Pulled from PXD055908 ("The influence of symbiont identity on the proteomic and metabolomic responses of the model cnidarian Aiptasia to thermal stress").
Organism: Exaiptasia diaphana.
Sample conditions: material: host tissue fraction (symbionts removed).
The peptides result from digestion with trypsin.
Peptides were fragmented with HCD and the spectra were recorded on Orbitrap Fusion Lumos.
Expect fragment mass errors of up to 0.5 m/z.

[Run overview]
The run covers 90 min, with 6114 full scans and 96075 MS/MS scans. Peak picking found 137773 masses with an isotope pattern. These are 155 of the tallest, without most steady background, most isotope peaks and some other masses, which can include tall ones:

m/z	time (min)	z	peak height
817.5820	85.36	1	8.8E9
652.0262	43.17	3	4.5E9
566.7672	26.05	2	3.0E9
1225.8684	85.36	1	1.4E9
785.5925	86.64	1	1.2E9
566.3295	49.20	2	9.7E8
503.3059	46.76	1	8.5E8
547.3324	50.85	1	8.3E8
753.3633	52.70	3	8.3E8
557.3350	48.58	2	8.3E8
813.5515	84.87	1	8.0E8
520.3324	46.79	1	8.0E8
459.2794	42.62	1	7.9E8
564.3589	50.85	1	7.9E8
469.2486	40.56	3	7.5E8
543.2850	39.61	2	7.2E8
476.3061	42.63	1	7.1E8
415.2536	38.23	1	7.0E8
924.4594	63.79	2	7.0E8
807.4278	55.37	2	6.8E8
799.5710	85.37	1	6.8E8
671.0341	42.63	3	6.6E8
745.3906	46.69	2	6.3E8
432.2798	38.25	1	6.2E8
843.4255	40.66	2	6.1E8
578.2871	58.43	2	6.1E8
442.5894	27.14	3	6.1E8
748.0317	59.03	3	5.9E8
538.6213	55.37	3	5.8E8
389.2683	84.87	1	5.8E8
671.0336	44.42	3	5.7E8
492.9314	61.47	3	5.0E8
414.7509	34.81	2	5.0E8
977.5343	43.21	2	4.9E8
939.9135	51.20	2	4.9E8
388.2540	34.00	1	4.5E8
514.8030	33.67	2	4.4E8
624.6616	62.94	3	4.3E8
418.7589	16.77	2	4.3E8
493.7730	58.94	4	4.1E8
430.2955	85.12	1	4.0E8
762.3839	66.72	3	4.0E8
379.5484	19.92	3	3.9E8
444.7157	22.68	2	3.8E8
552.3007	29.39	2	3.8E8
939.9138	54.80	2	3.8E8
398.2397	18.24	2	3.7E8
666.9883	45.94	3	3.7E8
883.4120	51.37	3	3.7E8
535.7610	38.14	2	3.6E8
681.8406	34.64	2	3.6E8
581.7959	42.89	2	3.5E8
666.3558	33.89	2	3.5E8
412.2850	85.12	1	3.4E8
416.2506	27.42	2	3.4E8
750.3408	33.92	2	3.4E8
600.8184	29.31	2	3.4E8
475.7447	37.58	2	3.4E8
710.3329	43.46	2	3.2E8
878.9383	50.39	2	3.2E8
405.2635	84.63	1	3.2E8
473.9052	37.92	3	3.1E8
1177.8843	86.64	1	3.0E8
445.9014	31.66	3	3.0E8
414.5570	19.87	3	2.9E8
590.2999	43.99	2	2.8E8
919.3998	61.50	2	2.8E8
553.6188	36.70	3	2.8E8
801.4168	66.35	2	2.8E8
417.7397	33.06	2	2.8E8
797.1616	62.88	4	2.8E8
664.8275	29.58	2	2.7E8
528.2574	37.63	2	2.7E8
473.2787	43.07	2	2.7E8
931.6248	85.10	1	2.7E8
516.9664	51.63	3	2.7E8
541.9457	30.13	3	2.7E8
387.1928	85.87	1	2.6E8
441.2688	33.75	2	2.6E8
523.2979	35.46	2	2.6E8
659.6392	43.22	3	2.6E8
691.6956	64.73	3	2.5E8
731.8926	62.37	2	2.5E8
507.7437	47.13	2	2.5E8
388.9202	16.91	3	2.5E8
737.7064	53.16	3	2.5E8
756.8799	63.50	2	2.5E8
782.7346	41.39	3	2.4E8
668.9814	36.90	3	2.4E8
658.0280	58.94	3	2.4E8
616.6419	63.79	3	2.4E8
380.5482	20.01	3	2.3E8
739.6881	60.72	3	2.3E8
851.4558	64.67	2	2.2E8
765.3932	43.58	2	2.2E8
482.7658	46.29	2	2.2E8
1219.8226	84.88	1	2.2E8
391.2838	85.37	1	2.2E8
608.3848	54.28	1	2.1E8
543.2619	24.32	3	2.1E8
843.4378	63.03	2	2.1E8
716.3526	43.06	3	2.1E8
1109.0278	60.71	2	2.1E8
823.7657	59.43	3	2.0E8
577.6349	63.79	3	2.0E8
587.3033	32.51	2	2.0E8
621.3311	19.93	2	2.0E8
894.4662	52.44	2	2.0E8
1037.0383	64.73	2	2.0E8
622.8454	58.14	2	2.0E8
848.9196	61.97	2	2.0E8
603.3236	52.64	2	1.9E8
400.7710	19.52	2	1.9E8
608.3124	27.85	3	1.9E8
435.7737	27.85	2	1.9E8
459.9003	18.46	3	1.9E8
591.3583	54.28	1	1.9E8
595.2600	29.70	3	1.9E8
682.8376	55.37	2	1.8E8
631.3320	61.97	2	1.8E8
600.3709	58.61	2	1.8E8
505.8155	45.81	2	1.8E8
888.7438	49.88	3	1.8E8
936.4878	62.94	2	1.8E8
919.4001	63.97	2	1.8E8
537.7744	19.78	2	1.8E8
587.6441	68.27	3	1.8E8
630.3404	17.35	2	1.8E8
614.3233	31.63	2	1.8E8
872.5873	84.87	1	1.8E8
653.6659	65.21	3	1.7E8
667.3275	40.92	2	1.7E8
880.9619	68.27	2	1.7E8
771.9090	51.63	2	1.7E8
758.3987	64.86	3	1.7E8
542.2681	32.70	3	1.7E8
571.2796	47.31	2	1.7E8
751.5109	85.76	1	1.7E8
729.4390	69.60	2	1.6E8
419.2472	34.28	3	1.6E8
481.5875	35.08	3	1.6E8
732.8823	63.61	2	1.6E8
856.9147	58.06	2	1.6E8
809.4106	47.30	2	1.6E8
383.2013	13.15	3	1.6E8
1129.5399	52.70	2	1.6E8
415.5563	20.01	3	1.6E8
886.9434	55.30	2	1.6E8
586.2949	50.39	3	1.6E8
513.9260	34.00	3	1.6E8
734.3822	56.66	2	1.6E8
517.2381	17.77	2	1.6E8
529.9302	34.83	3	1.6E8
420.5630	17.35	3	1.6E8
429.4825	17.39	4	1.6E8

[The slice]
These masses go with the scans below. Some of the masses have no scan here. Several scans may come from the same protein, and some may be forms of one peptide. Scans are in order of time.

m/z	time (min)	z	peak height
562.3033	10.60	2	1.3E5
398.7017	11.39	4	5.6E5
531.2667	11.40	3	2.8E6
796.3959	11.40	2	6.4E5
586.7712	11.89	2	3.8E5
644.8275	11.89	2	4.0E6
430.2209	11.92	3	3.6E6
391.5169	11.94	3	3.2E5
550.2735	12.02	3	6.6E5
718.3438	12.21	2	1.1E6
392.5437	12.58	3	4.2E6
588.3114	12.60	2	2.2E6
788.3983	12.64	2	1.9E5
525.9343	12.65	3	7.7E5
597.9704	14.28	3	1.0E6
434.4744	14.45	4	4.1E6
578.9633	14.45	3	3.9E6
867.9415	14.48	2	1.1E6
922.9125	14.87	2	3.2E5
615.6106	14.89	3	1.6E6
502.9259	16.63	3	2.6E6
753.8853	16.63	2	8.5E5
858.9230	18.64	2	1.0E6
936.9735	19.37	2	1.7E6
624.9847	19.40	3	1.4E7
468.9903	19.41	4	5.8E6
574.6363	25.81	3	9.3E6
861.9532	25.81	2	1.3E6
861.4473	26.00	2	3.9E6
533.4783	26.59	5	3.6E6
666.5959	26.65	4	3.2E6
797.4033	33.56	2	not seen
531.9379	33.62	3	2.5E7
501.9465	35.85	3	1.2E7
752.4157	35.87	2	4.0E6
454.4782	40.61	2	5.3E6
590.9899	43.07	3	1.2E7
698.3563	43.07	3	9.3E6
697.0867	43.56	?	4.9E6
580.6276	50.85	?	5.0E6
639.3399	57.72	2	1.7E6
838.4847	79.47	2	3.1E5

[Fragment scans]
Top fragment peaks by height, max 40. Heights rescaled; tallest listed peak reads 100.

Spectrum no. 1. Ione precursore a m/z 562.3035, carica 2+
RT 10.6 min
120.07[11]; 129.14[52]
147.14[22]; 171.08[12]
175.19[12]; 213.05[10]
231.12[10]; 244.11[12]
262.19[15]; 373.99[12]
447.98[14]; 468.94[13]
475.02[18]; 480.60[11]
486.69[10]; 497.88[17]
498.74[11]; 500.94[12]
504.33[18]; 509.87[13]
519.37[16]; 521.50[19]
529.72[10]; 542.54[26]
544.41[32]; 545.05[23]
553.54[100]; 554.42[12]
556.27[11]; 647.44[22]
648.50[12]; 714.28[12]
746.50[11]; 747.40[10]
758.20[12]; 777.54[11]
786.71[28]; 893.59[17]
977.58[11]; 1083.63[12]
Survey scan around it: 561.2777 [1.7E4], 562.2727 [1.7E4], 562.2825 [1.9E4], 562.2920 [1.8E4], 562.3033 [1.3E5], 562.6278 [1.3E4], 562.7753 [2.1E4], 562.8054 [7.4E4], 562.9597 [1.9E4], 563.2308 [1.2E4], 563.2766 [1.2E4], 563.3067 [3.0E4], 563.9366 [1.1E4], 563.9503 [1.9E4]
Assignment: ETFVKKEDK
Est. probability: 99%
Alternatives: nothing close
Source protein: FERM domain-containing protein (A0A913X903)
Peaks accounted for: 120.07: imm(F) | 129.14: y1-18 | 147.14: y1 | 213.05: b2-18 | 231.12: b2 | 244.11: y2-18 | 262.19: y2 | 373.99: y6(2+) | 497.88: y8(2+) | 519.37: y4 | 553.54: prec-18(2+) | 647.44: y5 | 648.50: y5 isotope | 746.50: y6 | 893.59: y7 | 977.58: b8

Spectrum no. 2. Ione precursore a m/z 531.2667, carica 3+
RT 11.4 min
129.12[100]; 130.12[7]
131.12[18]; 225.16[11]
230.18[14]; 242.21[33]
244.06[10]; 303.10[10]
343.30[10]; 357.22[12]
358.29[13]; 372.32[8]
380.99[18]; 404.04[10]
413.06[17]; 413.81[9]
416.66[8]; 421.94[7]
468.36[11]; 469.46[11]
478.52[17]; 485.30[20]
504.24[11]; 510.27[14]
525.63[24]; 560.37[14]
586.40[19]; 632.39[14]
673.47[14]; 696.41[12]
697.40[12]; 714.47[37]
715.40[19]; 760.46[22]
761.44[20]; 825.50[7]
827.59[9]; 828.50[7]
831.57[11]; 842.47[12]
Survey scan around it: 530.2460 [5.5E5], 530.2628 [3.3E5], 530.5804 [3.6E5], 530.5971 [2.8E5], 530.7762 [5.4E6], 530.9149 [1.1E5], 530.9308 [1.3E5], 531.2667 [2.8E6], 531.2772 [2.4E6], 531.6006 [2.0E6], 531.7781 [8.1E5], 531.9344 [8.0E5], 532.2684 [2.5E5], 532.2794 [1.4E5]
Assignment: M(ox)REAQEASLQEKR
Est. probability: 99%
Alternatives: nothing close
Source protein: FERM domain-containing protein (A0A913X903)
Peaks accounted for: 380.99: y6(2+) | 504.24: b4 | 525.63: prec-18(3+) | 560.37: y4 | 632.39: b5 | 673.47: y5 | 760.46: y6 | 831.57: y7

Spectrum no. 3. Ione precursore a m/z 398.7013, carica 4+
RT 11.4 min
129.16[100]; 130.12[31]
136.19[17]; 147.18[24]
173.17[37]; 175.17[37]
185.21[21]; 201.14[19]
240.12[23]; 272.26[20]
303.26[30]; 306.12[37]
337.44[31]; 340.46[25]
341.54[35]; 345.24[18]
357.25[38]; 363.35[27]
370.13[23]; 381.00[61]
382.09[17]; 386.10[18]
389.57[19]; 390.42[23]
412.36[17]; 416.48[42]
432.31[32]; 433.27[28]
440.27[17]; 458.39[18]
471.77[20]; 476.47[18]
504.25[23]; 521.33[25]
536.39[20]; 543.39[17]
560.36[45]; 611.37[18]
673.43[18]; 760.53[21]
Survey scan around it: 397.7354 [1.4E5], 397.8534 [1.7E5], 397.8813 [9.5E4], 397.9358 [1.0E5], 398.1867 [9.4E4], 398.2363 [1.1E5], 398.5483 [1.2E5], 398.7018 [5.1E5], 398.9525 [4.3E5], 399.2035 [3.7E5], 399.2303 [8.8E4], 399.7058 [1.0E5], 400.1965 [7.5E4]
Same neutral mass as scan 2, in a different charge state and at about the same time. Recurring here: that scan's b4, y4, y5, y6 and y6(2+).
Assignment: M(ox)REAQEASLQEKR
Est. probability: 99%
Alternatives: nothing close
Source protein: FERM domain-containing protein (A0A913X903)
Peaks accounted for: 175.17: y1 | 303.26: y2 | 337.44: y5(2+) | 381.00: y6(2+) | 416.48: y7(2+) | 432.31: y3 | 471.77: y8-18(2+) | 504.25: b4 | 560.36: y4 | 673.43: y5 | 760.53: y6

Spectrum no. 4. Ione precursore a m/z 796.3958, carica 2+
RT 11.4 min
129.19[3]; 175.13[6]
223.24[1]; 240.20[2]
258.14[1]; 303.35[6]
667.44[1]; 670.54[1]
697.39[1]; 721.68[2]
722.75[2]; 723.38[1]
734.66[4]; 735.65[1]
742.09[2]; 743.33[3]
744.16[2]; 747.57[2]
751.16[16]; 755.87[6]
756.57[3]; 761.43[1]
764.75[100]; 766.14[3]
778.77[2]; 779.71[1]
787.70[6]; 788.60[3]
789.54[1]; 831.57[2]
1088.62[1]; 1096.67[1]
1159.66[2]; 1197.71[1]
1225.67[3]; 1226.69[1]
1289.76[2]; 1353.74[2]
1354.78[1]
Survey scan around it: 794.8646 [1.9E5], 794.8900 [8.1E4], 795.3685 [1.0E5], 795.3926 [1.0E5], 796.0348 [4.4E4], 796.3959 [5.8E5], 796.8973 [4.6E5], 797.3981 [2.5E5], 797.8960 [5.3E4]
Assignment: M(ox)REAQEASLQEKR
Est. probability: 90%
Alternatives: nothing close
Source protein: FERM domain-containing protein (A0A913X903)
Peaks accounted for: 175.13: y1 | 303.35: y2 | 743.33: b6-18 | 761.43: b6 | 787.70: prec-18(2+) | 831.57: y7 | 1289.76: b11

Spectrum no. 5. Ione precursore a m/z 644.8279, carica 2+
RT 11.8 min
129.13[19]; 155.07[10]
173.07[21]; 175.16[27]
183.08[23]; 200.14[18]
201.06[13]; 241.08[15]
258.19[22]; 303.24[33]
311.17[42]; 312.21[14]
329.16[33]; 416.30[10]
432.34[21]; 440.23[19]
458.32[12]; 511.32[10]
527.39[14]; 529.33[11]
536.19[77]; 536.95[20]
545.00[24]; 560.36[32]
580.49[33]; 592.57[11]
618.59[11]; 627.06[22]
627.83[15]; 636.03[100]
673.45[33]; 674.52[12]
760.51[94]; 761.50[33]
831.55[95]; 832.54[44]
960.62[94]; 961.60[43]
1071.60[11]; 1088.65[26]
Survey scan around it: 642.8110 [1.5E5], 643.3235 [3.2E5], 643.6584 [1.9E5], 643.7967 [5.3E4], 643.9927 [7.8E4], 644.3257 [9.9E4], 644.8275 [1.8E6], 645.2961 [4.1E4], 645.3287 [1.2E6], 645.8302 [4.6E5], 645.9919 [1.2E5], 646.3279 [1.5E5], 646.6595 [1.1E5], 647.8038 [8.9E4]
Against scan 3, the neutral mass is about 303.13 Da lighter. Recurring here: scan 3's y1, y2, y3, y4, y5, y6 and y7(2+).
Assignment: EAQEASLQEKR
Est. probability: 99%
Alternatives: nothing close
Source protein: FERM domain-containing protein (A0A913X903)
Peaks accounted for: 173.07: a2 | 175.16: y1 | 183.08: b2-18 | 303.24: y2 | 311.17: b3-18 | 329.16: b3 | 416.30: y7(2+) | 432.34: y3 | 440.23: b4-18 | 458.32: b4 | 511.32: b5-18 | 529.33: b5 | 545.00: y9(2+) | 560.36: y4 | 580.49: y10(2+) | 636.03: prec-18(2+) | 673.45: y5 | 674.52: y5 isotope | 760.51: y6 | 761.50: y6 isotope | 831.55: y7 | 832.54: y7 isotope | 960.62: y8 | 961.60: y8 isotope | 1071.60: y9-17 | 1088.65: y9

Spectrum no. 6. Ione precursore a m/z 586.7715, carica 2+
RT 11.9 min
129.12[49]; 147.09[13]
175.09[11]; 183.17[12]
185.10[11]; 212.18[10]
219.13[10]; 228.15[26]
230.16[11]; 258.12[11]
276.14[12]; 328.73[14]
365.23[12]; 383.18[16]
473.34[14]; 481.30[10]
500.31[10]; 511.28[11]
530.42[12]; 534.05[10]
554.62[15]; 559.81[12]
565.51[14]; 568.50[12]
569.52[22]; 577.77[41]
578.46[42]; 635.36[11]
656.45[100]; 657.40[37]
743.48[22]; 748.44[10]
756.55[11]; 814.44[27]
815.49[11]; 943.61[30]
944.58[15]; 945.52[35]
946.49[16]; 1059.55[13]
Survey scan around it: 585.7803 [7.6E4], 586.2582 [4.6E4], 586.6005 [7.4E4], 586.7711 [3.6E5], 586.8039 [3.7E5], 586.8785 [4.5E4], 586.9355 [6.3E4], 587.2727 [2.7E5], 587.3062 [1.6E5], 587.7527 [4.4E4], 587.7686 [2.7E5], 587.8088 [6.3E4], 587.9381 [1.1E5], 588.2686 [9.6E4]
Assignment: INMANEEHSK
Est. probability: 99%
Alternatives: nothing close
Source protein: FERM domain-containing protein (A0A913X903)
Peaks accounted for: 129.12: y1-18 | 147.09: y1 | 228.15: b2 | 473.34: y8(2+) | 500.31: y4 | 530.42: y9(2+) | 577.77: prec-18(2+) | 743.48: y6 | 814.44: y7 | 815.49: y7 isotope | 945.52: y8 | 946.49: y8 isotope | 1059.55: y9

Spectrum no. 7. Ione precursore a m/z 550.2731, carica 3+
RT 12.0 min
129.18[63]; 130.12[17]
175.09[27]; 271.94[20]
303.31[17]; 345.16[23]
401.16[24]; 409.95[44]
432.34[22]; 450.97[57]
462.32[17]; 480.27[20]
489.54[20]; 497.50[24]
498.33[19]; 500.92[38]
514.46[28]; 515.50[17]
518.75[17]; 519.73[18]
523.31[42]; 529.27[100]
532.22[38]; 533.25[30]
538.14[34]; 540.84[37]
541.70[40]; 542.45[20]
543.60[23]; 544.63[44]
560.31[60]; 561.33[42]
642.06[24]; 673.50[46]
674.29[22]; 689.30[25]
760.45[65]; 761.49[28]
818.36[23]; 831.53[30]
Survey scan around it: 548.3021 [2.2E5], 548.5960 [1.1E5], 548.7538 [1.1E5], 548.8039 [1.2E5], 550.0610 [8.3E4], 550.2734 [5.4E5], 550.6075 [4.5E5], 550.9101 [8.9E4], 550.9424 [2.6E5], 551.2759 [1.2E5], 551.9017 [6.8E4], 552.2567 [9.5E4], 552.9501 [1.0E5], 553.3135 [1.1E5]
Relative to scan 2, this peptide measures about 57.02 Da heavier. Shared peaks include that scan's y4, y5, y6 and y7. Shifted by that mass: that scan's b5 to 689.30.
Assignment: (cam)-M(ox)REAQEASLQEKR
Est. probability: 60%
Alternatives: M(ox)RE(cam)AQEASLQEKR (prob. 15%)
Source protein: FERM domain-containing protein (A0A913X903), if the peptide is right
Peaks accounted for under the best match: 175.09: y1 | 303.31: y2 | 345.16: b5(2+) | 401.16: b6-17(2+) or b6-18(2+) | 409.95: b6(2+) | 432.34: y3 | 462.32: a3 | 560.31: y4 | 673.50: y5 | 689.30: b5 | 760.45: y6 | 761.49: y6 isotope | 818.36: b6 | 831.53: y7

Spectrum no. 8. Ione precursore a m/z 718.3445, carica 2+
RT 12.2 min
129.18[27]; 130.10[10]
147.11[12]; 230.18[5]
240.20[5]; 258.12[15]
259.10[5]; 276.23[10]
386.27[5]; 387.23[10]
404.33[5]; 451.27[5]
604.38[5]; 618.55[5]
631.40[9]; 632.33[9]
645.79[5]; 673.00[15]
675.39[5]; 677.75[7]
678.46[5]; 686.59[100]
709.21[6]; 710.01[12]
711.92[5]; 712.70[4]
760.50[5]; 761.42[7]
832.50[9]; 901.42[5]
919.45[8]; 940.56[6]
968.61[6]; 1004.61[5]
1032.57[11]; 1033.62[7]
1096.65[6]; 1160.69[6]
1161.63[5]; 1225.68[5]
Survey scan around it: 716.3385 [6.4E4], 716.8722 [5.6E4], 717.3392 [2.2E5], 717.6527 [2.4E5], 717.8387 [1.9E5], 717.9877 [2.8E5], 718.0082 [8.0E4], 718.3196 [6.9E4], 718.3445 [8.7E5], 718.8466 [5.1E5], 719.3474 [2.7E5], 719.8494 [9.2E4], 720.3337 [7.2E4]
Relative to scan 4, this peptide measures about 156.10 Da lighter. Recurring here: that scan's b6. Moved by the same mass: that scan's y2 to 147.11 (y1 here), y7 to 675.39 (y6 here).
Assignment: M(ox)REAQEASLQEK
Est. probability: 99%
Alternatives: nothing close
Source protein: FERM domain-containing protein (A0A913X903)
Peaks accounted for: 129.18: y1-18 | 147.11: y1 | 258.12: y2-18 | 276.23: y2 or a2 | 386.27: y3-18 | 387.23: y3-17 | 404.33: y3 | 632.33: b5 | 675.39: y6 | 761.42: b6 | 832.50: b7 | 901.42: b8-18 | 919.45: b8 | 1004.61: a9 | 1032.57: b9 | 1033.62: b9 isotope | 1160.69: b10 | 1161.63: b10 isotope

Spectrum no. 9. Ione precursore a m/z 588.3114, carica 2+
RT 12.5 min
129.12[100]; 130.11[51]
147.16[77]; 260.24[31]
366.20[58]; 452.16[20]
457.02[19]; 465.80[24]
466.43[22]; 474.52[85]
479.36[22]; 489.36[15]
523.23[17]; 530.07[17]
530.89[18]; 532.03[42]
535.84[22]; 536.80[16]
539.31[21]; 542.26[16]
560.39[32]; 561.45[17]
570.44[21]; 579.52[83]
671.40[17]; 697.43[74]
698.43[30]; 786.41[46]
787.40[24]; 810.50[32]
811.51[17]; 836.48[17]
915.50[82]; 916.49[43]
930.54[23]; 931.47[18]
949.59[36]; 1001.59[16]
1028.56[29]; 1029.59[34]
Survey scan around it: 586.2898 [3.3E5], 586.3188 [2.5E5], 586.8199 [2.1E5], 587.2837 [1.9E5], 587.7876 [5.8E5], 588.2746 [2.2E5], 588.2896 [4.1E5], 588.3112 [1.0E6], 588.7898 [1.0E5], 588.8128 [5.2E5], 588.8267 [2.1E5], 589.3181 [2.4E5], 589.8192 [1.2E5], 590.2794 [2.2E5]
Assignment: LDHLHAENVK
Est. probability: 99%
Alternatives: nothing close
Source protein: FERM domain-containing protein (A0A913X903)
Peaks accounted for: 129.12: y1-18 | 147.16: y1 | 366.20: b3 | 474.52: y8(2+) | 479.36: b4 | 489.36: y4 | 532.03: y9(2+) | 560.39: y5 | 579.52: prec-18(2+) | 697.43: y6 | 698.43: y6 isotope | 810.50: y7 | 811.51: y7 isotope | 930.54: b8 | 1001.59: a9 | 1029.59: b9

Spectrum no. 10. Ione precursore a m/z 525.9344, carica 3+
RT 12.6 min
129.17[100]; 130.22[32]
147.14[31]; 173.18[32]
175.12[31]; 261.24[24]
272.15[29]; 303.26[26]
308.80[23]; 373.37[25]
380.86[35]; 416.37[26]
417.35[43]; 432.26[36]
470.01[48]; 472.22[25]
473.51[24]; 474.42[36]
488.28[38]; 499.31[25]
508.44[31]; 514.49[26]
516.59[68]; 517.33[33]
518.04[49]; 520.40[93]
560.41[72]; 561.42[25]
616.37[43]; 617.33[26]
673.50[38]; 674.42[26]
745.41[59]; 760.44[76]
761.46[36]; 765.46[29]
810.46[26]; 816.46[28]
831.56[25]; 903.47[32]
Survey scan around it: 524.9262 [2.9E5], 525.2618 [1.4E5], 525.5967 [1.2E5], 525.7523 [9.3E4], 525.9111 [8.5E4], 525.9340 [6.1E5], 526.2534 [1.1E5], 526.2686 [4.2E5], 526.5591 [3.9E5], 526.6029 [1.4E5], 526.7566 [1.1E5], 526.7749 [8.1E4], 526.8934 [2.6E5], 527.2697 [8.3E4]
Relative to scan 3, this peptide measures about 15.99 Da lighter. Shared peaks include scan 3's y1, y2, y3, y4, y5, y6, y6(2+) and y7(2+). Shifted by that mass: that scan's b4 to 488.28.
Assignment: MREAQEASLQEKR
Est. probability: 99%
Alternatives: nothing close
Source protein: FERM domain-containing protein (A0A913X903)
Peaks accounted for: 175.12: y1 | 303.26: y2 | 308.80: b5(2+) | 373.37: b6(2+) | 380.86: y6(2+) | 416.37: y7(2+) | 417.35: b3 | 432.26: y3 | 488.28: b4 | 520.40: prec-18(3+) | 560.41: y4 | 561.42: y4 isotope | 616.37: b5 | 673.50: y5 | 745.41: b6 | 760.44: y6 | 761.46: y6 isotope | 816.46: b7 | 831.56: y7 | 903.47: b8

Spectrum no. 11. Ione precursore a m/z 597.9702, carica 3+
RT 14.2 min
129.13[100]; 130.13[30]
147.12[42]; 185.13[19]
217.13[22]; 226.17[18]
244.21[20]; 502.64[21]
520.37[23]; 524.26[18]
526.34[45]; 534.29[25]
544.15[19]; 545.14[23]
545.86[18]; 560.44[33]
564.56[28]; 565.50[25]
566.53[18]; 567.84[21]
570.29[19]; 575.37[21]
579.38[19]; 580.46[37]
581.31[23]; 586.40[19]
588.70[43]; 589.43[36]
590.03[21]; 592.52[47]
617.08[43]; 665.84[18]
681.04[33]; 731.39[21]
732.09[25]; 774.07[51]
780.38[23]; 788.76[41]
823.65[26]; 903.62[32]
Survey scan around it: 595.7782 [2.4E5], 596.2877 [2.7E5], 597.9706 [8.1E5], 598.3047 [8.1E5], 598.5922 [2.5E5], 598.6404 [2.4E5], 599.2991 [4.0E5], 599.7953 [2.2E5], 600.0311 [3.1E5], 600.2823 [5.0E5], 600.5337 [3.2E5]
Assignment: not identified

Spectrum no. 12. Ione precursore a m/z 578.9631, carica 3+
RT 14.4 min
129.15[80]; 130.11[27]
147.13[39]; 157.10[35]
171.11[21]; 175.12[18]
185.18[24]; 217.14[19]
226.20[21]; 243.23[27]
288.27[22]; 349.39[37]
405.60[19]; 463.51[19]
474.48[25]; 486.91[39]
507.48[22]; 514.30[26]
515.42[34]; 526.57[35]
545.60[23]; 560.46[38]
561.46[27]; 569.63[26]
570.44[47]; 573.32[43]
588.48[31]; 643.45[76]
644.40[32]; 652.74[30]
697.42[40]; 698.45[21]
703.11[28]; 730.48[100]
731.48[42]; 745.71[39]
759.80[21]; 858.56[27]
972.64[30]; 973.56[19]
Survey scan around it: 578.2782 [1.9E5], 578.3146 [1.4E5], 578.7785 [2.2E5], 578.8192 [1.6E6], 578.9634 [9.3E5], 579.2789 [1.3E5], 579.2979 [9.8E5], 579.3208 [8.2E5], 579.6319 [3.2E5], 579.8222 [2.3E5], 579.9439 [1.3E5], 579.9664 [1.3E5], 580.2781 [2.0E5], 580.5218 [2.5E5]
Against scan 9, the neutral mass is about 559.26 Da heavier. Recurring here: scan 9's y1, y5, y6 and y8(2+).
Assignment: TDNTKLDHLHAENVK
Est. probability: 99%
Alternatives: nothing close
Source protein: FERM domain-containing protein (A0A913X903)
Peaks accounted for: 129.15: y1-18 | 147.13: y1 | 217.14: b2 | 349.39: y6(2+) | 405.60: y7(2+) | 463.51: b8(2+) | 474.48: y8(2+) | 545.60: y14(3+) | 560.46: y5 | 573.32: prec-18(3+) | 588.48: y10(2+) or b10(2+) | 652.74: y11(2+) | 697.42: y6 | 698.45: y6 isotope | 703.11: y12(2+) | 745.71: b13(2+) | 759.80: y13(2+)

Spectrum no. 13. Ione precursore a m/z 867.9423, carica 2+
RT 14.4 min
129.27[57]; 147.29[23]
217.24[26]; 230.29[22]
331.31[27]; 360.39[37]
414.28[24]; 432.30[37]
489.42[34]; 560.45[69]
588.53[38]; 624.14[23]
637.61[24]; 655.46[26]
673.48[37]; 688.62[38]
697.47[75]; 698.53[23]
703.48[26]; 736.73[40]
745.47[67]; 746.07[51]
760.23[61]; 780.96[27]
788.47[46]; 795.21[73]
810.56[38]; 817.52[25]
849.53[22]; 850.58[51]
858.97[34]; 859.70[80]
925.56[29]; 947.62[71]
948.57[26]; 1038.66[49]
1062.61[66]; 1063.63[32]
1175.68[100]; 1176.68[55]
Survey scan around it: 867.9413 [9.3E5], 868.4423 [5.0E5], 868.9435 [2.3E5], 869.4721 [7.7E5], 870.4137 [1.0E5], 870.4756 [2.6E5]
The same neutral mass as scan 12, at another charge and at about the same time. The peaks in common include that scan's b2, b13(2+), y1, y5, y6 and y13(2+).
Assignment: TDNTKLDHLHAENVK
Est. probability: 99%
Alternatives: nothing close
Source protein: FERM domain-containing protein (A0A913X903)
Peaks accounted for: 129.27: y1-18 | 147.29: y1 | 217.24: b2 | 331.31: b3 | 360.39: y3 | 414.28: b4-18 | 432.30: b4 | 489.42: y4 | 560.45: y5 | 588.53: y10(2+) or b10(2+) | 624.14: b11(2+) | 655.46: b6-18 | 673.48: b6 | 688.62: b12(2+) | 697.47: y6 | 698.53: y6 isotope | 745.47: b13(2+) | 760.23: y13(2+) | 788.47: b7 | 795.21: b14(2+) | 810.56: y7 | 817.52: y14(2+) | 858.97: prec-18(2+) | 925.56: b8 | 947.62: y8 | 948.57: y8 isotope | 1038.66: b9 | 1062.61: y9 | 1063.63: y9 isotope | 1175.68: y10 or b10

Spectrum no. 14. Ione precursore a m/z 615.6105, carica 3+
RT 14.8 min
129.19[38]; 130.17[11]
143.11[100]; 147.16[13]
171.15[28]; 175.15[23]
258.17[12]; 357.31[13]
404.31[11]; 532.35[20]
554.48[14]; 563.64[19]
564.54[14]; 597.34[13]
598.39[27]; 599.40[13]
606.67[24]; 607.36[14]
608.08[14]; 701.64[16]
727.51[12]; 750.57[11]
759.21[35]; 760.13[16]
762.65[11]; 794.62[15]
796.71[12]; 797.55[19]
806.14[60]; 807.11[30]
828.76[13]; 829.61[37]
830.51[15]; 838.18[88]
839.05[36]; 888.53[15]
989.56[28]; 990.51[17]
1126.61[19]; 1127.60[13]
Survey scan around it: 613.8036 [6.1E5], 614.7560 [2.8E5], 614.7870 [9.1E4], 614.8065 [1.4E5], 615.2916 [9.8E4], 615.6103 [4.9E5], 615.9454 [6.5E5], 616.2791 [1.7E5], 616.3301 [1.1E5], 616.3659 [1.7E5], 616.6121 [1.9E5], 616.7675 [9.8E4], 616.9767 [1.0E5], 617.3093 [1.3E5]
Assignment: AVSADM(ox)QHTENIQNDR
Est. probability: 99%
Alternatives: nothing close
Source protein: FERM domain-containing protein (A0A913X903)
Peaks accounted for: 143.11: a2 | 171.15: b2 | 175.15: y1 | 258.17: b3 | 404.31: y3 | 532.35: y4 | 563.64: y9(2+) | 701.64: y11(2+) | 759.21: y12(2+) | 794.62: y13(2+) | 838.18: y14(2+) | 888.53: y7 | 989.56: y8 | 990.51: y8 isotope | 1126.61: y9 | 1127.60: y9 isotope

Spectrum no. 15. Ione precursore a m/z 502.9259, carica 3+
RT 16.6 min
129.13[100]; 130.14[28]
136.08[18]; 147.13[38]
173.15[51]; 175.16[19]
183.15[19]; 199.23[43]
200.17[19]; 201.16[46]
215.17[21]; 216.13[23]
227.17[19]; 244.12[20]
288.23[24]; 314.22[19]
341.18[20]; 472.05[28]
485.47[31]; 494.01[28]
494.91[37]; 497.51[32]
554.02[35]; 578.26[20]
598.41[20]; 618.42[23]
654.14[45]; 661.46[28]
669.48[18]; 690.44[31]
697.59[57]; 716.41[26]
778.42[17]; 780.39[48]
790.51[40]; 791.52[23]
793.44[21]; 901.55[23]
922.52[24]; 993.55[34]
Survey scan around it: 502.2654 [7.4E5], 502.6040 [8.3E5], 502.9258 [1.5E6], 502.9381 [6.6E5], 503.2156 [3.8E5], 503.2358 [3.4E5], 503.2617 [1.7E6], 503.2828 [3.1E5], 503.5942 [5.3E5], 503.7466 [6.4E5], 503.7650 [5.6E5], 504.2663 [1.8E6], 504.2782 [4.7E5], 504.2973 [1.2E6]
Assignment: LSAELAESKTDNTK
Est. probability: 99%
Alternatives: nothing close
Source protein: FERM domain-containing protein (A0A913X903)
Peaks accounted for: 129.13: y1-18 | 147.13: y1 | 173.15: a2 | 183.15: b2-18 | 201.16: b2 | 244.12: a3 | 497.51: y9(2+) | 554.02: y10(2+) | 578.26: y5 | 618.42: y11(2+) | 654.14: y12(2+) | 697.59: y13(2+) | 793.44: y7 | 922.52: y8 | 993.55: y9

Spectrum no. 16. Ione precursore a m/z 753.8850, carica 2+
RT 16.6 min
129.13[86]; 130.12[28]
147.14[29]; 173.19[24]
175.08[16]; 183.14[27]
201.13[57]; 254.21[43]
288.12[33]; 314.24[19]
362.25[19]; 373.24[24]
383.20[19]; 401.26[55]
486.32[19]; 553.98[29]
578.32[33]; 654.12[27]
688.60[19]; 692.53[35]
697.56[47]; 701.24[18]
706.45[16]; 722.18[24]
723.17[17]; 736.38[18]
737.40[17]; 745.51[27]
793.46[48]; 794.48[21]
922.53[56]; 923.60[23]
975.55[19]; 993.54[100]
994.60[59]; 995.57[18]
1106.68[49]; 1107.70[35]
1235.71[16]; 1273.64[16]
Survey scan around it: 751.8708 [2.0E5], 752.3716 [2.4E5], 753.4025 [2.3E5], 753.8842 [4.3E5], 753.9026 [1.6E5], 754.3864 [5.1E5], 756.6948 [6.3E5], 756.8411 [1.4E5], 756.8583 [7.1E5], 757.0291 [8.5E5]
The same neutral mass as scan 15, in a different charge state and at about the same time. The peaks in common include scan 15's y1, y5, y7, y8, y9, y10(2+), y12(2+) and y13(2+).
Assignment: LSAELAESKTDNTK
Est. probability: 99%
Alternatives: nothing close
Source protein: FERM domain-containing protein (A0A913X903)
Peaks accounted for: 129.13: y1-18 | 147.14: y1 | 173.19: a2 | 183.14: b2-18 | 201.13: b2 | 254.21: b3-18 | 362.25: y3 | 373.24: a4 | 383.20: b4-18 | 401.26: b4 | 486.32: a5 | 553.98: y10(2+) | 578.32: y5 | 654.12: y12(2+) | 697.56: y13(2+) | 706.45: y6 | 793.46: y7 | 794.48: y7 isotope | 922.53: y8 | 923.60: y8 isotope | 975.55: y9-18 | 993.54: y9 | 994.60: y9 isotope | 1106.68: y10 | 1107.70: y10 isotope | 1235.71: y11

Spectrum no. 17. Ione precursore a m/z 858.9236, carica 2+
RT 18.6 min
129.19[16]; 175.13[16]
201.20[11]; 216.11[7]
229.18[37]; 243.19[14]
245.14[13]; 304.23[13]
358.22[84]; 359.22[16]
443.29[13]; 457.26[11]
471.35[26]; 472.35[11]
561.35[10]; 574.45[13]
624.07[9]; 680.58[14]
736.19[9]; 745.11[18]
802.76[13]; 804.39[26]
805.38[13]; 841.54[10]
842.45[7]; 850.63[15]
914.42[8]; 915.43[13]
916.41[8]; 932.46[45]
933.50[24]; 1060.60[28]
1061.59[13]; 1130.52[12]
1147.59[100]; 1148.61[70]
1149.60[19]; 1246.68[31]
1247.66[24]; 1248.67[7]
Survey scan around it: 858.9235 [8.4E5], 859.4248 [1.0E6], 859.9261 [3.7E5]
Assignment: LDELVSKQNEQEER
Est. probability: 99%
Alternatives: nothing close
Source protein: FERM domain-containing protein (A0A913X903)
Peaks accounted for: 175.13: y1 | 201.20: a2 | 229.18: b2 | 304.23: y2 | 358.22: b3 | 359.22: b3 isotope | 443.29: a4 | 471.35: b4 | 472.35: b4 isotope | 561.35: y4 | 574.45: y9(2+) | 624.07: y10(2+) | 680.58: y11(2+) | 745.11: y12(2+) | 802.76: y13(2+) | 804.39: y6 | 805.38: y6 isotope | 914.42: y7-18 | 915.43: y7-17 | 916.41: y7-17 isotope | 932.46: y7 | 933.50: y7 isotope | 1060.60: y8 | 1061.59: y8 isotope | 1130.52: y9-17 | 1147.59: y9 | 1148.61: y9 isotope | 1246.68: y10 | 1247.66: y10 isotope

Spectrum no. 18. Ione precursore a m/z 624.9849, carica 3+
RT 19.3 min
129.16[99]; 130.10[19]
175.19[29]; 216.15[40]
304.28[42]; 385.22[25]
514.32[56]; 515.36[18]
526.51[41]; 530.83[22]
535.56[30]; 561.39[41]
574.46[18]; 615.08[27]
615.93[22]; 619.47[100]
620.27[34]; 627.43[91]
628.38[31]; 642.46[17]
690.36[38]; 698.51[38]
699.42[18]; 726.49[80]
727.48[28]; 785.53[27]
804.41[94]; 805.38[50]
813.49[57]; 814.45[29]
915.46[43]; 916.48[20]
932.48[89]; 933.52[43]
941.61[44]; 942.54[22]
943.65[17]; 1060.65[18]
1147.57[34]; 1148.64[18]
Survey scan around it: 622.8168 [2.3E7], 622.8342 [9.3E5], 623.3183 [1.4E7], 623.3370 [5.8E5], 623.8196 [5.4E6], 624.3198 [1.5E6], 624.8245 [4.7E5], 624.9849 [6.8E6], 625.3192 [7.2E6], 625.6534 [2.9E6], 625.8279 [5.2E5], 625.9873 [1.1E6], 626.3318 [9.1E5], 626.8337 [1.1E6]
Compared with scan 17, this peptide measures about 156.10 Da heavier. Recurring here: scan 17's y1, y2, y4, y6, y7, y8, y9 and y9(2+). Shifted by that mass: that scan's b2 to 385.22 (b3 here), b3 to 514.32 (b4 here), b4 to 627.43 (b5 here).
Assignment: RLDELVSKQNEQEER
Est. probability: 99%
Alternatives: nothing close
Source protein: FERM domain-containing protein (A0A913X903)
Peaks accounted for: 129.16: a1 | 175.19: y1 | 304.28: y2 | 385.22: b3 | 514.32: b4 | 515.36: b4 isotope | 526.51: b9-18(2+) | 530.83: y8(2+) | 535.56: b9(2+) | 561.39: y4 | 574.46: y9(2+) | 615.08: y10-18(2+) | 627.43: b5 | 628.38: b5 isotope | 690.36: y5 | 726.49: b6 | 727.48: b6 isotope | 785.53: b13(2+) | 804.41: y6 | 805.38: y6 isotope | 813.49: b7 | 814.45: b7 isotope | 932.48: y7 | 933.52: y7 isotope | 941.61: b8 | 942.54: b8 isotope | 1060.65: y8 | 1147.57: y9 | 1148.64: y9 isotope

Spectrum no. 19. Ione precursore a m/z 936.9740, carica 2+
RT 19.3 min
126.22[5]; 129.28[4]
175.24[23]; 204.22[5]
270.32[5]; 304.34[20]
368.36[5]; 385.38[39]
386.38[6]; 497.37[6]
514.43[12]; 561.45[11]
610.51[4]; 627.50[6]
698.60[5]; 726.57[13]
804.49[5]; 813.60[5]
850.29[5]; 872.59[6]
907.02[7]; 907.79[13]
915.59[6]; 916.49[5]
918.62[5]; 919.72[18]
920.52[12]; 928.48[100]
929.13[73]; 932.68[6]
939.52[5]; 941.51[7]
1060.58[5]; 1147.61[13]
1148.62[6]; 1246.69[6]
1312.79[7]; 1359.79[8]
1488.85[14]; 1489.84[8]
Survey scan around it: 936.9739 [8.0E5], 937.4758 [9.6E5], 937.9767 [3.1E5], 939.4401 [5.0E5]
Same neutral mass as scan 18, in a different charge state and at about the same time. The peaks in common include scan 18's b7, y1, y2, y4, y6, y7, y8 and y9.
Assignment: RLDELVSKQNEQEER
Est. probability: 99%
Alternatives: nothing close
Source protein: FERM domain-containing protein (A0A913X903)
Peaks accounted for: 129.28: a1 | 175.24: y1 | 270.32: b2 | 304.34: y2 | 368.36: b3-17 | 385.38: b3 | 386.38: b3 isotope | 497.37: b4-17 | 514.43: b4 | 561.45: y4 | 610.51: b5-17 | 627.50: b5 | 698.60: a6 | 726.57: b6 | 804.49: y6 | 813.60: b7 | 915.59: y7-17 | 932.68: y7 | 1060.58: y8 | 1147.61: y9 | 1148.62: y9 isotope | 1246.69: y10 | 1312.79: b11 | 1359.79: y11 | 1488.85: y12 | 1489.84: y12 isotope

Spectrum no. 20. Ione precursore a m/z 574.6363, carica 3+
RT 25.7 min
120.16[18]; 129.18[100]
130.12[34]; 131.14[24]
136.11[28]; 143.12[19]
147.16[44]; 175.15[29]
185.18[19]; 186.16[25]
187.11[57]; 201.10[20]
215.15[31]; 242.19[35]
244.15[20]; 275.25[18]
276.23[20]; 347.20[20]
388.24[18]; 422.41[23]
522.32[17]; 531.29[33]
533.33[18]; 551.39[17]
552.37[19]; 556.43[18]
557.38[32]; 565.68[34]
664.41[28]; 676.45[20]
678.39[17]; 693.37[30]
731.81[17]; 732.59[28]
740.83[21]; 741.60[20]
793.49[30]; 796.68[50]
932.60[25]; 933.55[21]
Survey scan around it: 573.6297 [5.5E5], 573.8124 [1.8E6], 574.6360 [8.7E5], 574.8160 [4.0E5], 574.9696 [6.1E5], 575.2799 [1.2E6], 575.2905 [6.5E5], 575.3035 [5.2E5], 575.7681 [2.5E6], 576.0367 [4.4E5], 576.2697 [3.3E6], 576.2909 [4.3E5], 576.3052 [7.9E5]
Assignment: LQEEKDSVELEFKK
Est. probability: 99%
Alternatives: nothing close
Source protein: FERM domain-containing protein (A0A913X903)
Peaks accounted for: 120.16: imm(F) | 129.18: y1-18 | 147.16: y1 | 186.16: b3(2+) | 242.19: b2 | 275.25: y2 | 276.23: y4(2+) | 422.41: y3 | 533.33: y4-18 | 551.39: y4 | 664.41: y5 | 676.45: y11(2+) | 740.83: y12(2+) | 793.49: y6

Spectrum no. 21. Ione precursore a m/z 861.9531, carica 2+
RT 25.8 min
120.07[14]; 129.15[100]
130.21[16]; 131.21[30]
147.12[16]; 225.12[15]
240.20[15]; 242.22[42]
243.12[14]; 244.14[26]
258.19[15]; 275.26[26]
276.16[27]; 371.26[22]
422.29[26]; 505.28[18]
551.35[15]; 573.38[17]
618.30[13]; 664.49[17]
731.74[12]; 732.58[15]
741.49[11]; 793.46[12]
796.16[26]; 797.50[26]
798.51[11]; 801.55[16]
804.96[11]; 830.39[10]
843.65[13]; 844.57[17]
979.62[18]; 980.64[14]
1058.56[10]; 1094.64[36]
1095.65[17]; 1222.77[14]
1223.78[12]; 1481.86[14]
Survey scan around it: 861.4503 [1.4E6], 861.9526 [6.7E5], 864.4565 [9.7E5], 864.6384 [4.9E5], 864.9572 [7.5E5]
Assignment: LQEEKDSVELEFKK as its M+1 isotope
Est. probability: 99%
Alternatives: nothing close
Source protein: FERM domain-containing protein (A0A913X903)
Peaks accounted for: 120.07: imm(F) | 129.15: y1-18 | 147.12: y1 | 225.12: b2-17 | 242.22: b2 | 258.19: y2-17 | 275.26: y2 | 371.26: b3 | 422.29: y3 | 551.35: y4 | 664.49: y5 | 793.46: y6 | 796.16: y13-18(2+) | 804.96: y13(2+) | 830.39: b7 | 979.62: y8 | 980.64: y8 isotope | 1058.56: b9 | 1094.64: y9 | 1095.65: y9 isotope | 1222.77: y10 | 1223.78: y10 isotope

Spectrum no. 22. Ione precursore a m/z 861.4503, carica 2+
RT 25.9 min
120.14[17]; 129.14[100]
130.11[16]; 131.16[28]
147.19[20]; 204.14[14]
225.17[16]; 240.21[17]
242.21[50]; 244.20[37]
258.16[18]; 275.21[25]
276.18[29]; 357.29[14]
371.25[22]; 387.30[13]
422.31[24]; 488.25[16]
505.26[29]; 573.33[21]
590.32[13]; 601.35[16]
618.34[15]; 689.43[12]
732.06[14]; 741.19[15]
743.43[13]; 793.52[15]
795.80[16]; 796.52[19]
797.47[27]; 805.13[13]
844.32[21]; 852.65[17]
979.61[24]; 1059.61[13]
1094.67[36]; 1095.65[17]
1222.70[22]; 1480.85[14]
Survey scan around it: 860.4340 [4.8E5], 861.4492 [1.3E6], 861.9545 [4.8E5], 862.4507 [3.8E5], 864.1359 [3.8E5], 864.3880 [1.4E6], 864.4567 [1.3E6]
The same neutral mass as scan 20, in a different charge state and at about the same time. Recurring here: that scan's b2, y1, y2, y3, y6 and y12(2+).
Assignment: LQEEKDSVELEFKK
Est. probability: 99%
Alternatives: nothing close
Source protein: FERM domain-containing protein (A0A913X903)
Peaks accounted for: 120.14: imm(F) | 129.14: y1-18 | 147.19: y1 | 225.17: b2-17 | 242.21: b2 | 258.16: y2-17 | 275.21: y2 | 371.25: b3 | 422.31: y3 | 732.06: y12-18(2+) | 741.19: y12(2+) | 743.43: b6 | 793.52: y6 | 805.13: y13(2+) | 852.65: prec-18(2+) | 979.61: y8 | 1094.67: y9 | 1095.65: y9 isotope | 1222.70: y10 | 1480.85: y12

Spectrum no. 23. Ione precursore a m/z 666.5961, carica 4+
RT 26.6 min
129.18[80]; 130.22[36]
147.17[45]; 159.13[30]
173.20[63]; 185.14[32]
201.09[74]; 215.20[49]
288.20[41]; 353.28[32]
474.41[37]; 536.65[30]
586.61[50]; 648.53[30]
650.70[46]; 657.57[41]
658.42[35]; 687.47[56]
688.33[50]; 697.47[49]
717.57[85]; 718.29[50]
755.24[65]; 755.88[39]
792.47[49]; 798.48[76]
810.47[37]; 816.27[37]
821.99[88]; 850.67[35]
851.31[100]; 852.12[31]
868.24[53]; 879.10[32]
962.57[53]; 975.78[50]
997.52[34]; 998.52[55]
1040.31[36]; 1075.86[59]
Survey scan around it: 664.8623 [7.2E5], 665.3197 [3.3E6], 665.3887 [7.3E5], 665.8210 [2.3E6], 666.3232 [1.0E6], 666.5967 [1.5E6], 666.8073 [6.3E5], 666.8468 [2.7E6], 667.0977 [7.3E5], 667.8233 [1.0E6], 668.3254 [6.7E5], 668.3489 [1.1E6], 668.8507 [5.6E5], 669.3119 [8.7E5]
Compared with scan 13, the neutral mass is about 928.49 Da heavier. Recurring here: scan 13's y1, y6 and y7.
Assignment: LSAELAESKTDNTKLDHLHAENVK
Est. probability: 99%
Alternatives: nothing close
Source protein: FERM domain-containing protein (A0A913X903)
Peaks accounted for: 129.18: y1-18 | 147.17: y1 | 173.20: a2 | 201.09: b2 | 697.47: y6 | 717.57: y19(3+) | 755.24: y20(3+) | 798.48: y21(3+) | 810.47: y7 | 821.99: y22(3+) | 868.24: y15(2+) | 975.78: y17(2+) | 1040.31: y18(2+) | 1075.86: y19(2+)

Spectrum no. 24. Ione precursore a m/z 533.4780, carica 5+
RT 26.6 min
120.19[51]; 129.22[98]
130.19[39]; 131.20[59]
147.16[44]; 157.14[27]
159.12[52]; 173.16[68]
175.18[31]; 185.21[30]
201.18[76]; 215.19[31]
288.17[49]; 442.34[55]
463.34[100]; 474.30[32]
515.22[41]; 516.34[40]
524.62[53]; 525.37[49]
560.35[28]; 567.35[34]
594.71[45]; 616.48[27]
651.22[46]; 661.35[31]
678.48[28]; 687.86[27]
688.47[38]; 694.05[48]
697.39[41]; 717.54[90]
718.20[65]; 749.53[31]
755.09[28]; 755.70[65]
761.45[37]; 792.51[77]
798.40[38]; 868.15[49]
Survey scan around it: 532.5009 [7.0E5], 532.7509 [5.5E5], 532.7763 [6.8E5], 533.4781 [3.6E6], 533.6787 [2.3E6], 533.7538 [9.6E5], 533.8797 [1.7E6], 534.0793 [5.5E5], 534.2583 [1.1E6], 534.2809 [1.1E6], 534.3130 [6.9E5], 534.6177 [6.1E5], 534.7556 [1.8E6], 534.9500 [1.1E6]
Same neutral mass as scan 23, in a different charge state and at about the same time. Shared peaks include scan 23's b2, y1, y6, y15(2+), y19(3+), y20(3+) and y21(3+).
Assignment: LSAELAESKTDNTKLDHLHAENVK
Est. probability: 90%
Alternatives: nothing close
Source protein: FERM domain-containing protein (A0A913X903)
Peaks accounted for: 129.22: y1-18 | 147.16: y1 | 173.16: a2 | 201.18: b2 | 560.35: y5 | 687.86: y18-18(3+) | 694.05: y18(3+) or y12-18(2+) | 697.39: y6 | 717.54: y19(3+) | 755.09: y20(3+) | 798.40: y21(3+) | 868.15: y15(2+)

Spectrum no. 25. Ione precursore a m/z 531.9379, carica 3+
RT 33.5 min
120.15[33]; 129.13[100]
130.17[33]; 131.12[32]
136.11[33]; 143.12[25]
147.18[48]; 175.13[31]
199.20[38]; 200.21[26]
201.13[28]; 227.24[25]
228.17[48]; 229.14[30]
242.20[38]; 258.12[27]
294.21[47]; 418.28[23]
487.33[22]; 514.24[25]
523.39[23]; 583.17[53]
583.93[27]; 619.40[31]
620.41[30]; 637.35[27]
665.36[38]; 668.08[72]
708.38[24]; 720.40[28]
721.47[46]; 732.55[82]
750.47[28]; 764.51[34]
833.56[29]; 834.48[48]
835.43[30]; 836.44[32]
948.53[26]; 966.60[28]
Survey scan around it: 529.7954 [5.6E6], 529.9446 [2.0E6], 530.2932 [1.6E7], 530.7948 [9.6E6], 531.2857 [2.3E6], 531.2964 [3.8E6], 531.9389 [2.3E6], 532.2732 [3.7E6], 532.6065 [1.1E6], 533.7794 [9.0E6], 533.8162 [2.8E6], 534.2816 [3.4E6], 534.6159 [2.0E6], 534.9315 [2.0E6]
Relative to scan 22, this peptide measures about 128.09 Da lighter. Recurring here: that scan's b2 and y1. Shifted by that mass: scan 22's y3 to 294.21 (y2 here), y6 to 665.36 (y5 here), y9 to 966.60 (y8 here).
Assignment: LQEEKDSVELEFK
Est. probability: 99%
Alternatives: nothing close
Source protein: FERM domain-containing protein (A0A913X903)
Peaks accounted for: 120.15: imm(F) | 129.13: y1-18 | 147.18: y1 | 242.20: b2 | 294.21: y2 | 665.36: y5 | 764.51: y6 | 948.53: y8-18 | 966.60: y8

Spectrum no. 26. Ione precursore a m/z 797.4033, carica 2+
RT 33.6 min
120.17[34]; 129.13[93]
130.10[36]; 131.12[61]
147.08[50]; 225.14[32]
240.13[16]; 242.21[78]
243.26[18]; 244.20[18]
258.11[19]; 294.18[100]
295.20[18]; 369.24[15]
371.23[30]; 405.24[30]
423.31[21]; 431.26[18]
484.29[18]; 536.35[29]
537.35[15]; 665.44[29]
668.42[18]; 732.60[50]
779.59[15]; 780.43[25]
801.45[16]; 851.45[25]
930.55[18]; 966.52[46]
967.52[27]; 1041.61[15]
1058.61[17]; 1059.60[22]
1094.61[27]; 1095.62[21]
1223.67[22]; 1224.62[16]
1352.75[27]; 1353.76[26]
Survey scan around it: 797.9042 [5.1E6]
Same neutral mass as scan 25, at another charge and at about the same time. The peaks in common include scan 25's b2, y1, y2, y5 and y8.
Assignment: LQEEKDSVELEFK
Est. probability: 99%
Alternatives: nothing close
Source protein: FERM domain-containing protein (A0A913X903)
Peaks accounted for: 120.17: imm(F) | 129.13: y1-18 | 147.08: y1 | 225.14: b2-17 | 242.21: b2 | 294.18: y2 | 371.23: b3 | 405.24: y3-18 | 423.31: y3 | 536.35: y4 | 665.44: y5 | 851.45: y7 | 966.52: y8 | 967.52: y8 isotope | 1041.61: b9-17 | 1058.61: b9 | 1094.61: y9 | 1095.62: y9 isotope | 1223.67: y10 | 1224.62: y10 isotope | 1352.75: y11 | 1353.76: y11 isotope

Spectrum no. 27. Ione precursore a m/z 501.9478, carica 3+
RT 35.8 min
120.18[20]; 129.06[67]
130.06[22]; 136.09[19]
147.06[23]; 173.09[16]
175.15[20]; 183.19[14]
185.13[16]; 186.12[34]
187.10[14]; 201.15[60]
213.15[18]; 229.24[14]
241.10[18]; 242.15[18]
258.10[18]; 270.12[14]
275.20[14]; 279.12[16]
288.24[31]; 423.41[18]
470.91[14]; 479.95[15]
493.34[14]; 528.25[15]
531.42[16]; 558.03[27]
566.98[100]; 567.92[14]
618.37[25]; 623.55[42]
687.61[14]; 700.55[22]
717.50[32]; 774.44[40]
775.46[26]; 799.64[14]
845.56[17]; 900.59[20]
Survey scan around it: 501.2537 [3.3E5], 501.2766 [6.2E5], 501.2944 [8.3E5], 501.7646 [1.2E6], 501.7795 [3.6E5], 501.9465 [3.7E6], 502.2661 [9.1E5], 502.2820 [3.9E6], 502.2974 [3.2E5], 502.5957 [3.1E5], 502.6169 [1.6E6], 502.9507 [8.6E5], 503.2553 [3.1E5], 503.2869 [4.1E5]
Assignment: EEISSLKVTLEQK
Est. probability: 99%
Alternatives: nothing close
Source protein: FERM domain-containing protein (A0A913X903)
Peaks accounted for: 129.06: y1-18 | 147.06: y1 | 241.10: b2-18 | 258.10: y2-17 | 275.20: y2 | 423.41: y7(2+) | 479.95: y8(2+) | 528.25: b5-18 | 558.03: y10-18(2+) | 566.98: y10(2+) | 618.37: y5 | 623.55: y11(2+) | 717.50: y6 | 845.56: y7

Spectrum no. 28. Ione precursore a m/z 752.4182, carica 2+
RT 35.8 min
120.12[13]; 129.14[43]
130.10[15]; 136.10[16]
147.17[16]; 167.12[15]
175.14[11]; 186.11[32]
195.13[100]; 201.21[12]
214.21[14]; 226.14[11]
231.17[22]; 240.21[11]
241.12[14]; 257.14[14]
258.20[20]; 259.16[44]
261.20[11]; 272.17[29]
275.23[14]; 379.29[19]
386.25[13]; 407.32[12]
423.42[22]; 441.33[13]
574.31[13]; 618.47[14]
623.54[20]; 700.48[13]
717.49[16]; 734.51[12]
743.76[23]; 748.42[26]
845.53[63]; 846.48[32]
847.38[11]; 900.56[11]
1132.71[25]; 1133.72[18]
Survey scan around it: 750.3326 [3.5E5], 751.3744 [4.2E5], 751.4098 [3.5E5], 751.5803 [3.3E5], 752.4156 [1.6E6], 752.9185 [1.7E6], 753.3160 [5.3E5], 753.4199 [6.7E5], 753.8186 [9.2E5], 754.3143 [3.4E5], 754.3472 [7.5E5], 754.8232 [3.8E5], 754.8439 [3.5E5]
The same neutral mass as scan 27, at another charge and at about the same time. The peaks in common include scan 27's y1, y2, y5, y6, y7, y7(2+) and y11(2+).
Assignment: EEISSLKVTLEQK
Est. probability: 99%
Alternatives: nothing close
Source protein: FERM domain-containing protein (A0A913X903)
Peaks accounted for: 129.14: y1-18 | 147.17: y1 | 231.17: a2 | 241.12: b2-18 | 257.14: y2-18 | 258.20: y2-17 | 259.16: b2 | 275.23: y2 | 386.25: y3-18 | 423.42: y7(2+) | 441.33: b4-18 | 618.47: y5 | 623.54: y11(2+) | 700.48: y6-17 | 717.49: y6 | 743.76: prec-18(2+) | 845.53: y7 | 846.48: y7 isotope | 1132.71: y10 | 1133.72: y10 isotope

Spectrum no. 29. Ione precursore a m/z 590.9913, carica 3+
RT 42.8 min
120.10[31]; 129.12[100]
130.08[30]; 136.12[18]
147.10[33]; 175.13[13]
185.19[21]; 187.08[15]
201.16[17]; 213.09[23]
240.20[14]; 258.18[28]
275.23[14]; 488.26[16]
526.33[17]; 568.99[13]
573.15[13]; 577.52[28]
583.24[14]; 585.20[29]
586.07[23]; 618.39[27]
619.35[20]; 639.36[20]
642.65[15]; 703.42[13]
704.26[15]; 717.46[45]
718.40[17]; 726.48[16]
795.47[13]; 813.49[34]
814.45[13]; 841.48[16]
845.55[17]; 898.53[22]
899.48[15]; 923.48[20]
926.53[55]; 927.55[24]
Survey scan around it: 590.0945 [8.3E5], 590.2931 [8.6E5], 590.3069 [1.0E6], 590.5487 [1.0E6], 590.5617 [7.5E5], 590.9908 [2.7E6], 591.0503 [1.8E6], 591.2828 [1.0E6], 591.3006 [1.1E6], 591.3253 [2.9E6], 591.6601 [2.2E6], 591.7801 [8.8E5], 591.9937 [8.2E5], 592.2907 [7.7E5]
Against scan 28, this peptide measures about 267.13 Da heavier. Shared peaks include scan 28's y1, y2, y5, y6 and y7. Shifted by that mass: that scan's b2 to 526.33 (b4 here).
Assignment: (pyro)-QREEISSLKVTLEQK
Est. probability: 99%
Alternatives: nothing close
Source protein: FERM domain-containing protein (A0A913X903)
Peaks accounted for: 129.12: y1-18 | 147.10: y1 | 240.20: a2 | 258.18: y2-17 | 275.23: y2 | 526.33: b4 | 577.52: b10(2+) | 585.20: prec-18(3+) | 618.39: y5 | 639.36: b5 | 717.46: y6 | 718.40: y6 isotope | 726.48: b6 | 845.55: y7 | 926.53: b8 | 927.55: b8 isotope

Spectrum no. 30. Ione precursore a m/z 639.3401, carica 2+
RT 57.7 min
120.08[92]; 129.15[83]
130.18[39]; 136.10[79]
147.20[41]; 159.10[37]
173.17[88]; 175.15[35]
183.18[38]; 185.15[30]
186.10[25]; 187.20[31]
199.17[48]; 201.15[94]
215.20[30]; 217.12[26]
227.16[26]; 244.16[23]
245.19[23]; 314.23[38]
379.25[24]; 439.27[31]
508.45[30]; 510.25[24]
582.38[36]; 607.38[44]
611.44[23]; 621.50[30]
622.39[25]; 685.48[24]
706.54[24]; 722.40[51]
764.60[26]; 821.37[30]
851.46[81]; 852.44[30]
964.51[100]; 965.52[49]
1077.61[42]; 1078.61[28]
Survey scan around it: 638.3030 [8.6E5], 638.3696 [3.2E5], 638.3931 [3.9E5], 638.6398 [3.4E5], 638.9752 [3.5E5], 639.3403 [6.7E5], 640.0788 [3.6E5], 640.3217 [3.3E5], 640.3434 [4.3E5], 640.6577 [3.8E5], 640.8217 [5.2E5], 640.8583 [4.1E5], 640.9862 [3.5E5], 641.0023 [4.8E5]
Assignment: SIILEDVEFGR
Est. probability: 99%
Alternatives: nothing close
Source protein: Cilia- and flagella-associated protein 45 (A0A913YNY0)
Peaks accounted for: 120.08: imm(F) | 173.17: a2 | 175.15: y1 | 183.18: b2-18 | 201.15: b2 | 215.20: y2-17 | 314.23: b3 | 379.25: y3 | 508.45: y4 | 607.38: y5 | 722.40: y6 | 851.46: y7 | 852.44: y7 isotope | 964.51: y8 | 965.52: y8 isotope | 1077.61: y9 | 1078.61: y9 isotope

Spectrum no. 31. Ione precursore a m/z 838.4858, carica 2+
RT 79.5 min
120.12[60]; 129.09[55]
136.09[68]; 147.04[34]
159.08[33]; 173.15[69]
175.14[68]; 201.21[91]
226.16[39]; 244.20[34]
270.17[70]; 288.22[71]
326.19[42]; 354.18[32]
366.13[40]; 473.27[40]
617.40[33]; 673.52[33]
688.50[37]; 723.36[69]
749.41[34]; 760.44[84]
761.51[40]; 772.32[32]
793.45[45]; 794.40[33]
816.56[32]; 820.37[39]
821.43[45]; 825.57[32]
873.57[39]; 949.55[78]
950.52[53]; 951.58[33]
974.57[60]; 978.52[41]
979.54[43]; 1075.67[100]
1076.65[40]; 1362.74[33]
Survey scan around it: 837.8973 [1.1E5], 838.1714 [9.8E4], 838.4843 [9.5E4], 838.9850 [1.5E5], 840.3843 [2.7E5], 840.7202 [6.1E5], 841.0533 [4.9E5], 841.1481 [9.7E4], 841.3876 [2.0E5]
Assignment: TVLSSITTLPIFDIR
Est. probability: 99%
Alternatives: nothing close
Source protein: Uncharacterized protein (A0A913XE02)
Peaks accounted for: 120.12: imm(F) | 173.15: a2 | 175.14: y1 | 201.21: b2 | 270.17: y2-18 | 288.22: y2 | 760.44: y6 | 761.51: y6 isotope | 873.57: y7 | 974.57: y8 | 1075.67: y9 | 1076.65: y9 isotope | 1362.74: y12

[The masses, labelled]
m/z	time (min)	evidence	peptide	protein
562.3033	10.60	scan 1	ETFVKKEDK	FERM domain-containing protein (A0A913X903)
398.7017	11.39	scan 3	M(ox)REAQEASLQEKR	FERM domain-containing protein (A0A913X903)
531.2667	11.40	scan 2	M(ox)REAQEASLQEKR	FERM domain-containing protein (A0A913X903)
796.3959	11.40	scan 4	M(ox)REAQEASLQEKR	FERM domain-containing protein (A0A913X903)
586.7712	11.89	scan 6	INMANEEHSK	FERM domain-containing protein (A0A913X903)
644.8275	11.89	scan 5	EAQEASLQEKR	FERM domain-containing protein (A0A913X903)
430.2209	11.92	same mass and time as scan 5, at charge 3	EAQEASLQEKR	FERM domain-containing protein (A0A913X903)
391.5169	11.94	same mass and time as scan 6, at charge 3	INMANEEHSK	FERM domain-containing protein (A0A913X903)
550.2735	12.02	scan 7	(cam)-M(ox)REAQEASLQEKR (uncertain)	FERM domain-containing protein (A0A913X903), if the peptide is right
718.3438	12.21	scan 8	M(ox)REAQEASLQEK	FERM domain-containing protein (A0A913X903)
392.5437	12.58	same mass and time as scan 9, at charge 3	LDHLHAENVK	FERM domain-containing protein (A0A913X903)
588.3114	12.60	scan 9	LDHLHAENVK	FERM domain-containing protein (A0A913X903)
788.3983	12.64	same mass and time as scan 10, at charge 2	MREAQEASLQEKR	FERM domain-containing protein (A0A913X903)
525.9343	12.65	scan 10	MREAQEASLQEKR	FERM domain-containing protein (A0A913X903)
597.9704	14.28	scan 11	unlabelled	-
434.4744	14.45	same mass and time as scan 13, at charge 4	TDNTKLDHLHAENVK	FERM domain-containing protein (A0A913X903)
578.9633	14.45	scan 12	TDNTKLDHLHAENVK	FERM domain-containing protein (A0A913X903)
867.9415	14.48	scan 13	TDNTKLDHLHAENVK	FERM domain-containing protein (A0A913X903)
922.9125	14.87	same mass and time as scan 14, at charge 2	AVSADM(ox)QHTENIQNDR	FERM domain-containing protein (A0A913X903)
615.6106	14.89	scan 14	AVSADM(ox)QHTENIQNDR	FERM domain-containing protein (A0A913X903)
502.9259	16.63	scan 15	LSAELAESKTDNTK	FERM domain-containing protein (A0A913X903)
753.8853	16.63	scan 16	LSAELAESKTDNTK	FERM domain-containing protein (A0A913X903)
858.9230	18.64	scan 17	LDELVSKQNEQEER	FERM domain-containing protein (A0A913X903)
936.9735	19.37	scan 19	RLDELVSKQNEQEER	FERM domain-containing protein (A0A913X903)
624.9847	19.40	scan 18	RLDELVSKQNEQEER	FERM domain-containing protein (A0A913X903)
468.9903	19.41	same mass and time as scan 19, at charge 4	RLDELVSKQNEQEER	FERM domain-containing protein (A0A913X903)
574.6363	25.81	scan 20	LQEEKDSVELEFKK	FERM domain-containing protein (A0A913X903)
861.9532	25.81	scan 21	LQEEKDSVELEFKK as its M+1 isotope	FERM domain-containing protein (A0A913X903)
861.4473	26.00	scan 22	LQEEKDSVELEFKK	FERM domain-containing protein (A0A913X903)
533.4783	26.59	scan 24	LSAELAESKTDNTKLDHLHAENVK	FERM domain-containing protein (A0A913X903)
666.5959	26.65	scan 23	LSAELAESKTDNTKLDHLHAENVK	FERM domain-containing protein (A0A913X903)
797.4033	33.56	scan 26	LQEEKDSVELEFK	FERM domain-containing protein (A0A913X903)
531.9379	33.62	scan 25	LQEEKDSVELEFK	FERM domain-containing protein (A0A913X903)
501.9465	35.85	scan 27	EEISSLKVTLEQK	FERM domain-containing protein (A0A913X903)
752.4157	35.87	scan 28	EEISSLKVTLEQK	FERM domain-containing protein (A0A913X903)
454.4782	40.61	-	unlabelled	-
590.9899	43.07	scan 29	(pyro)-QREEISSLKVTLEQK	FERM domain-containing protein (A0A913X903)
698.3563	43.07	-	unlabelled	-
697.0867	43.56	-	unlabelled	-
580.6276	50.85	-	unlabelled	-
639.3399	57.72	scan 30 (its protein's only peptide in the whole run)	SIILEDVEFGR	Cilia- and flagella-associated protein 45 (A0A913YNY0) (rests on one peptide)
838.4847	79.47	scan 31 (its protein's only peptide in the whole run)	TVLSSITTLPIFDIR	Uncharacterized protein (A0A913XE02) (rests on one peptide)

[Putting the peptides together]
- Scans 1, 2, 3, 4, 5, 6, 8, 9, 10, 12, 13, 14, 15, 16, 17, 18, 19, 20, 21, 22, 23, 24, 25, 26, 27, 28 and 29: 16 peptides of FERM domain-containing protein (A0A913X903). These scans cover residues 325-337, 377-391, 395-408, 442-466, 479-494, 500-508 and 515-538 of its 565 residues. Scan 7 may belong here too.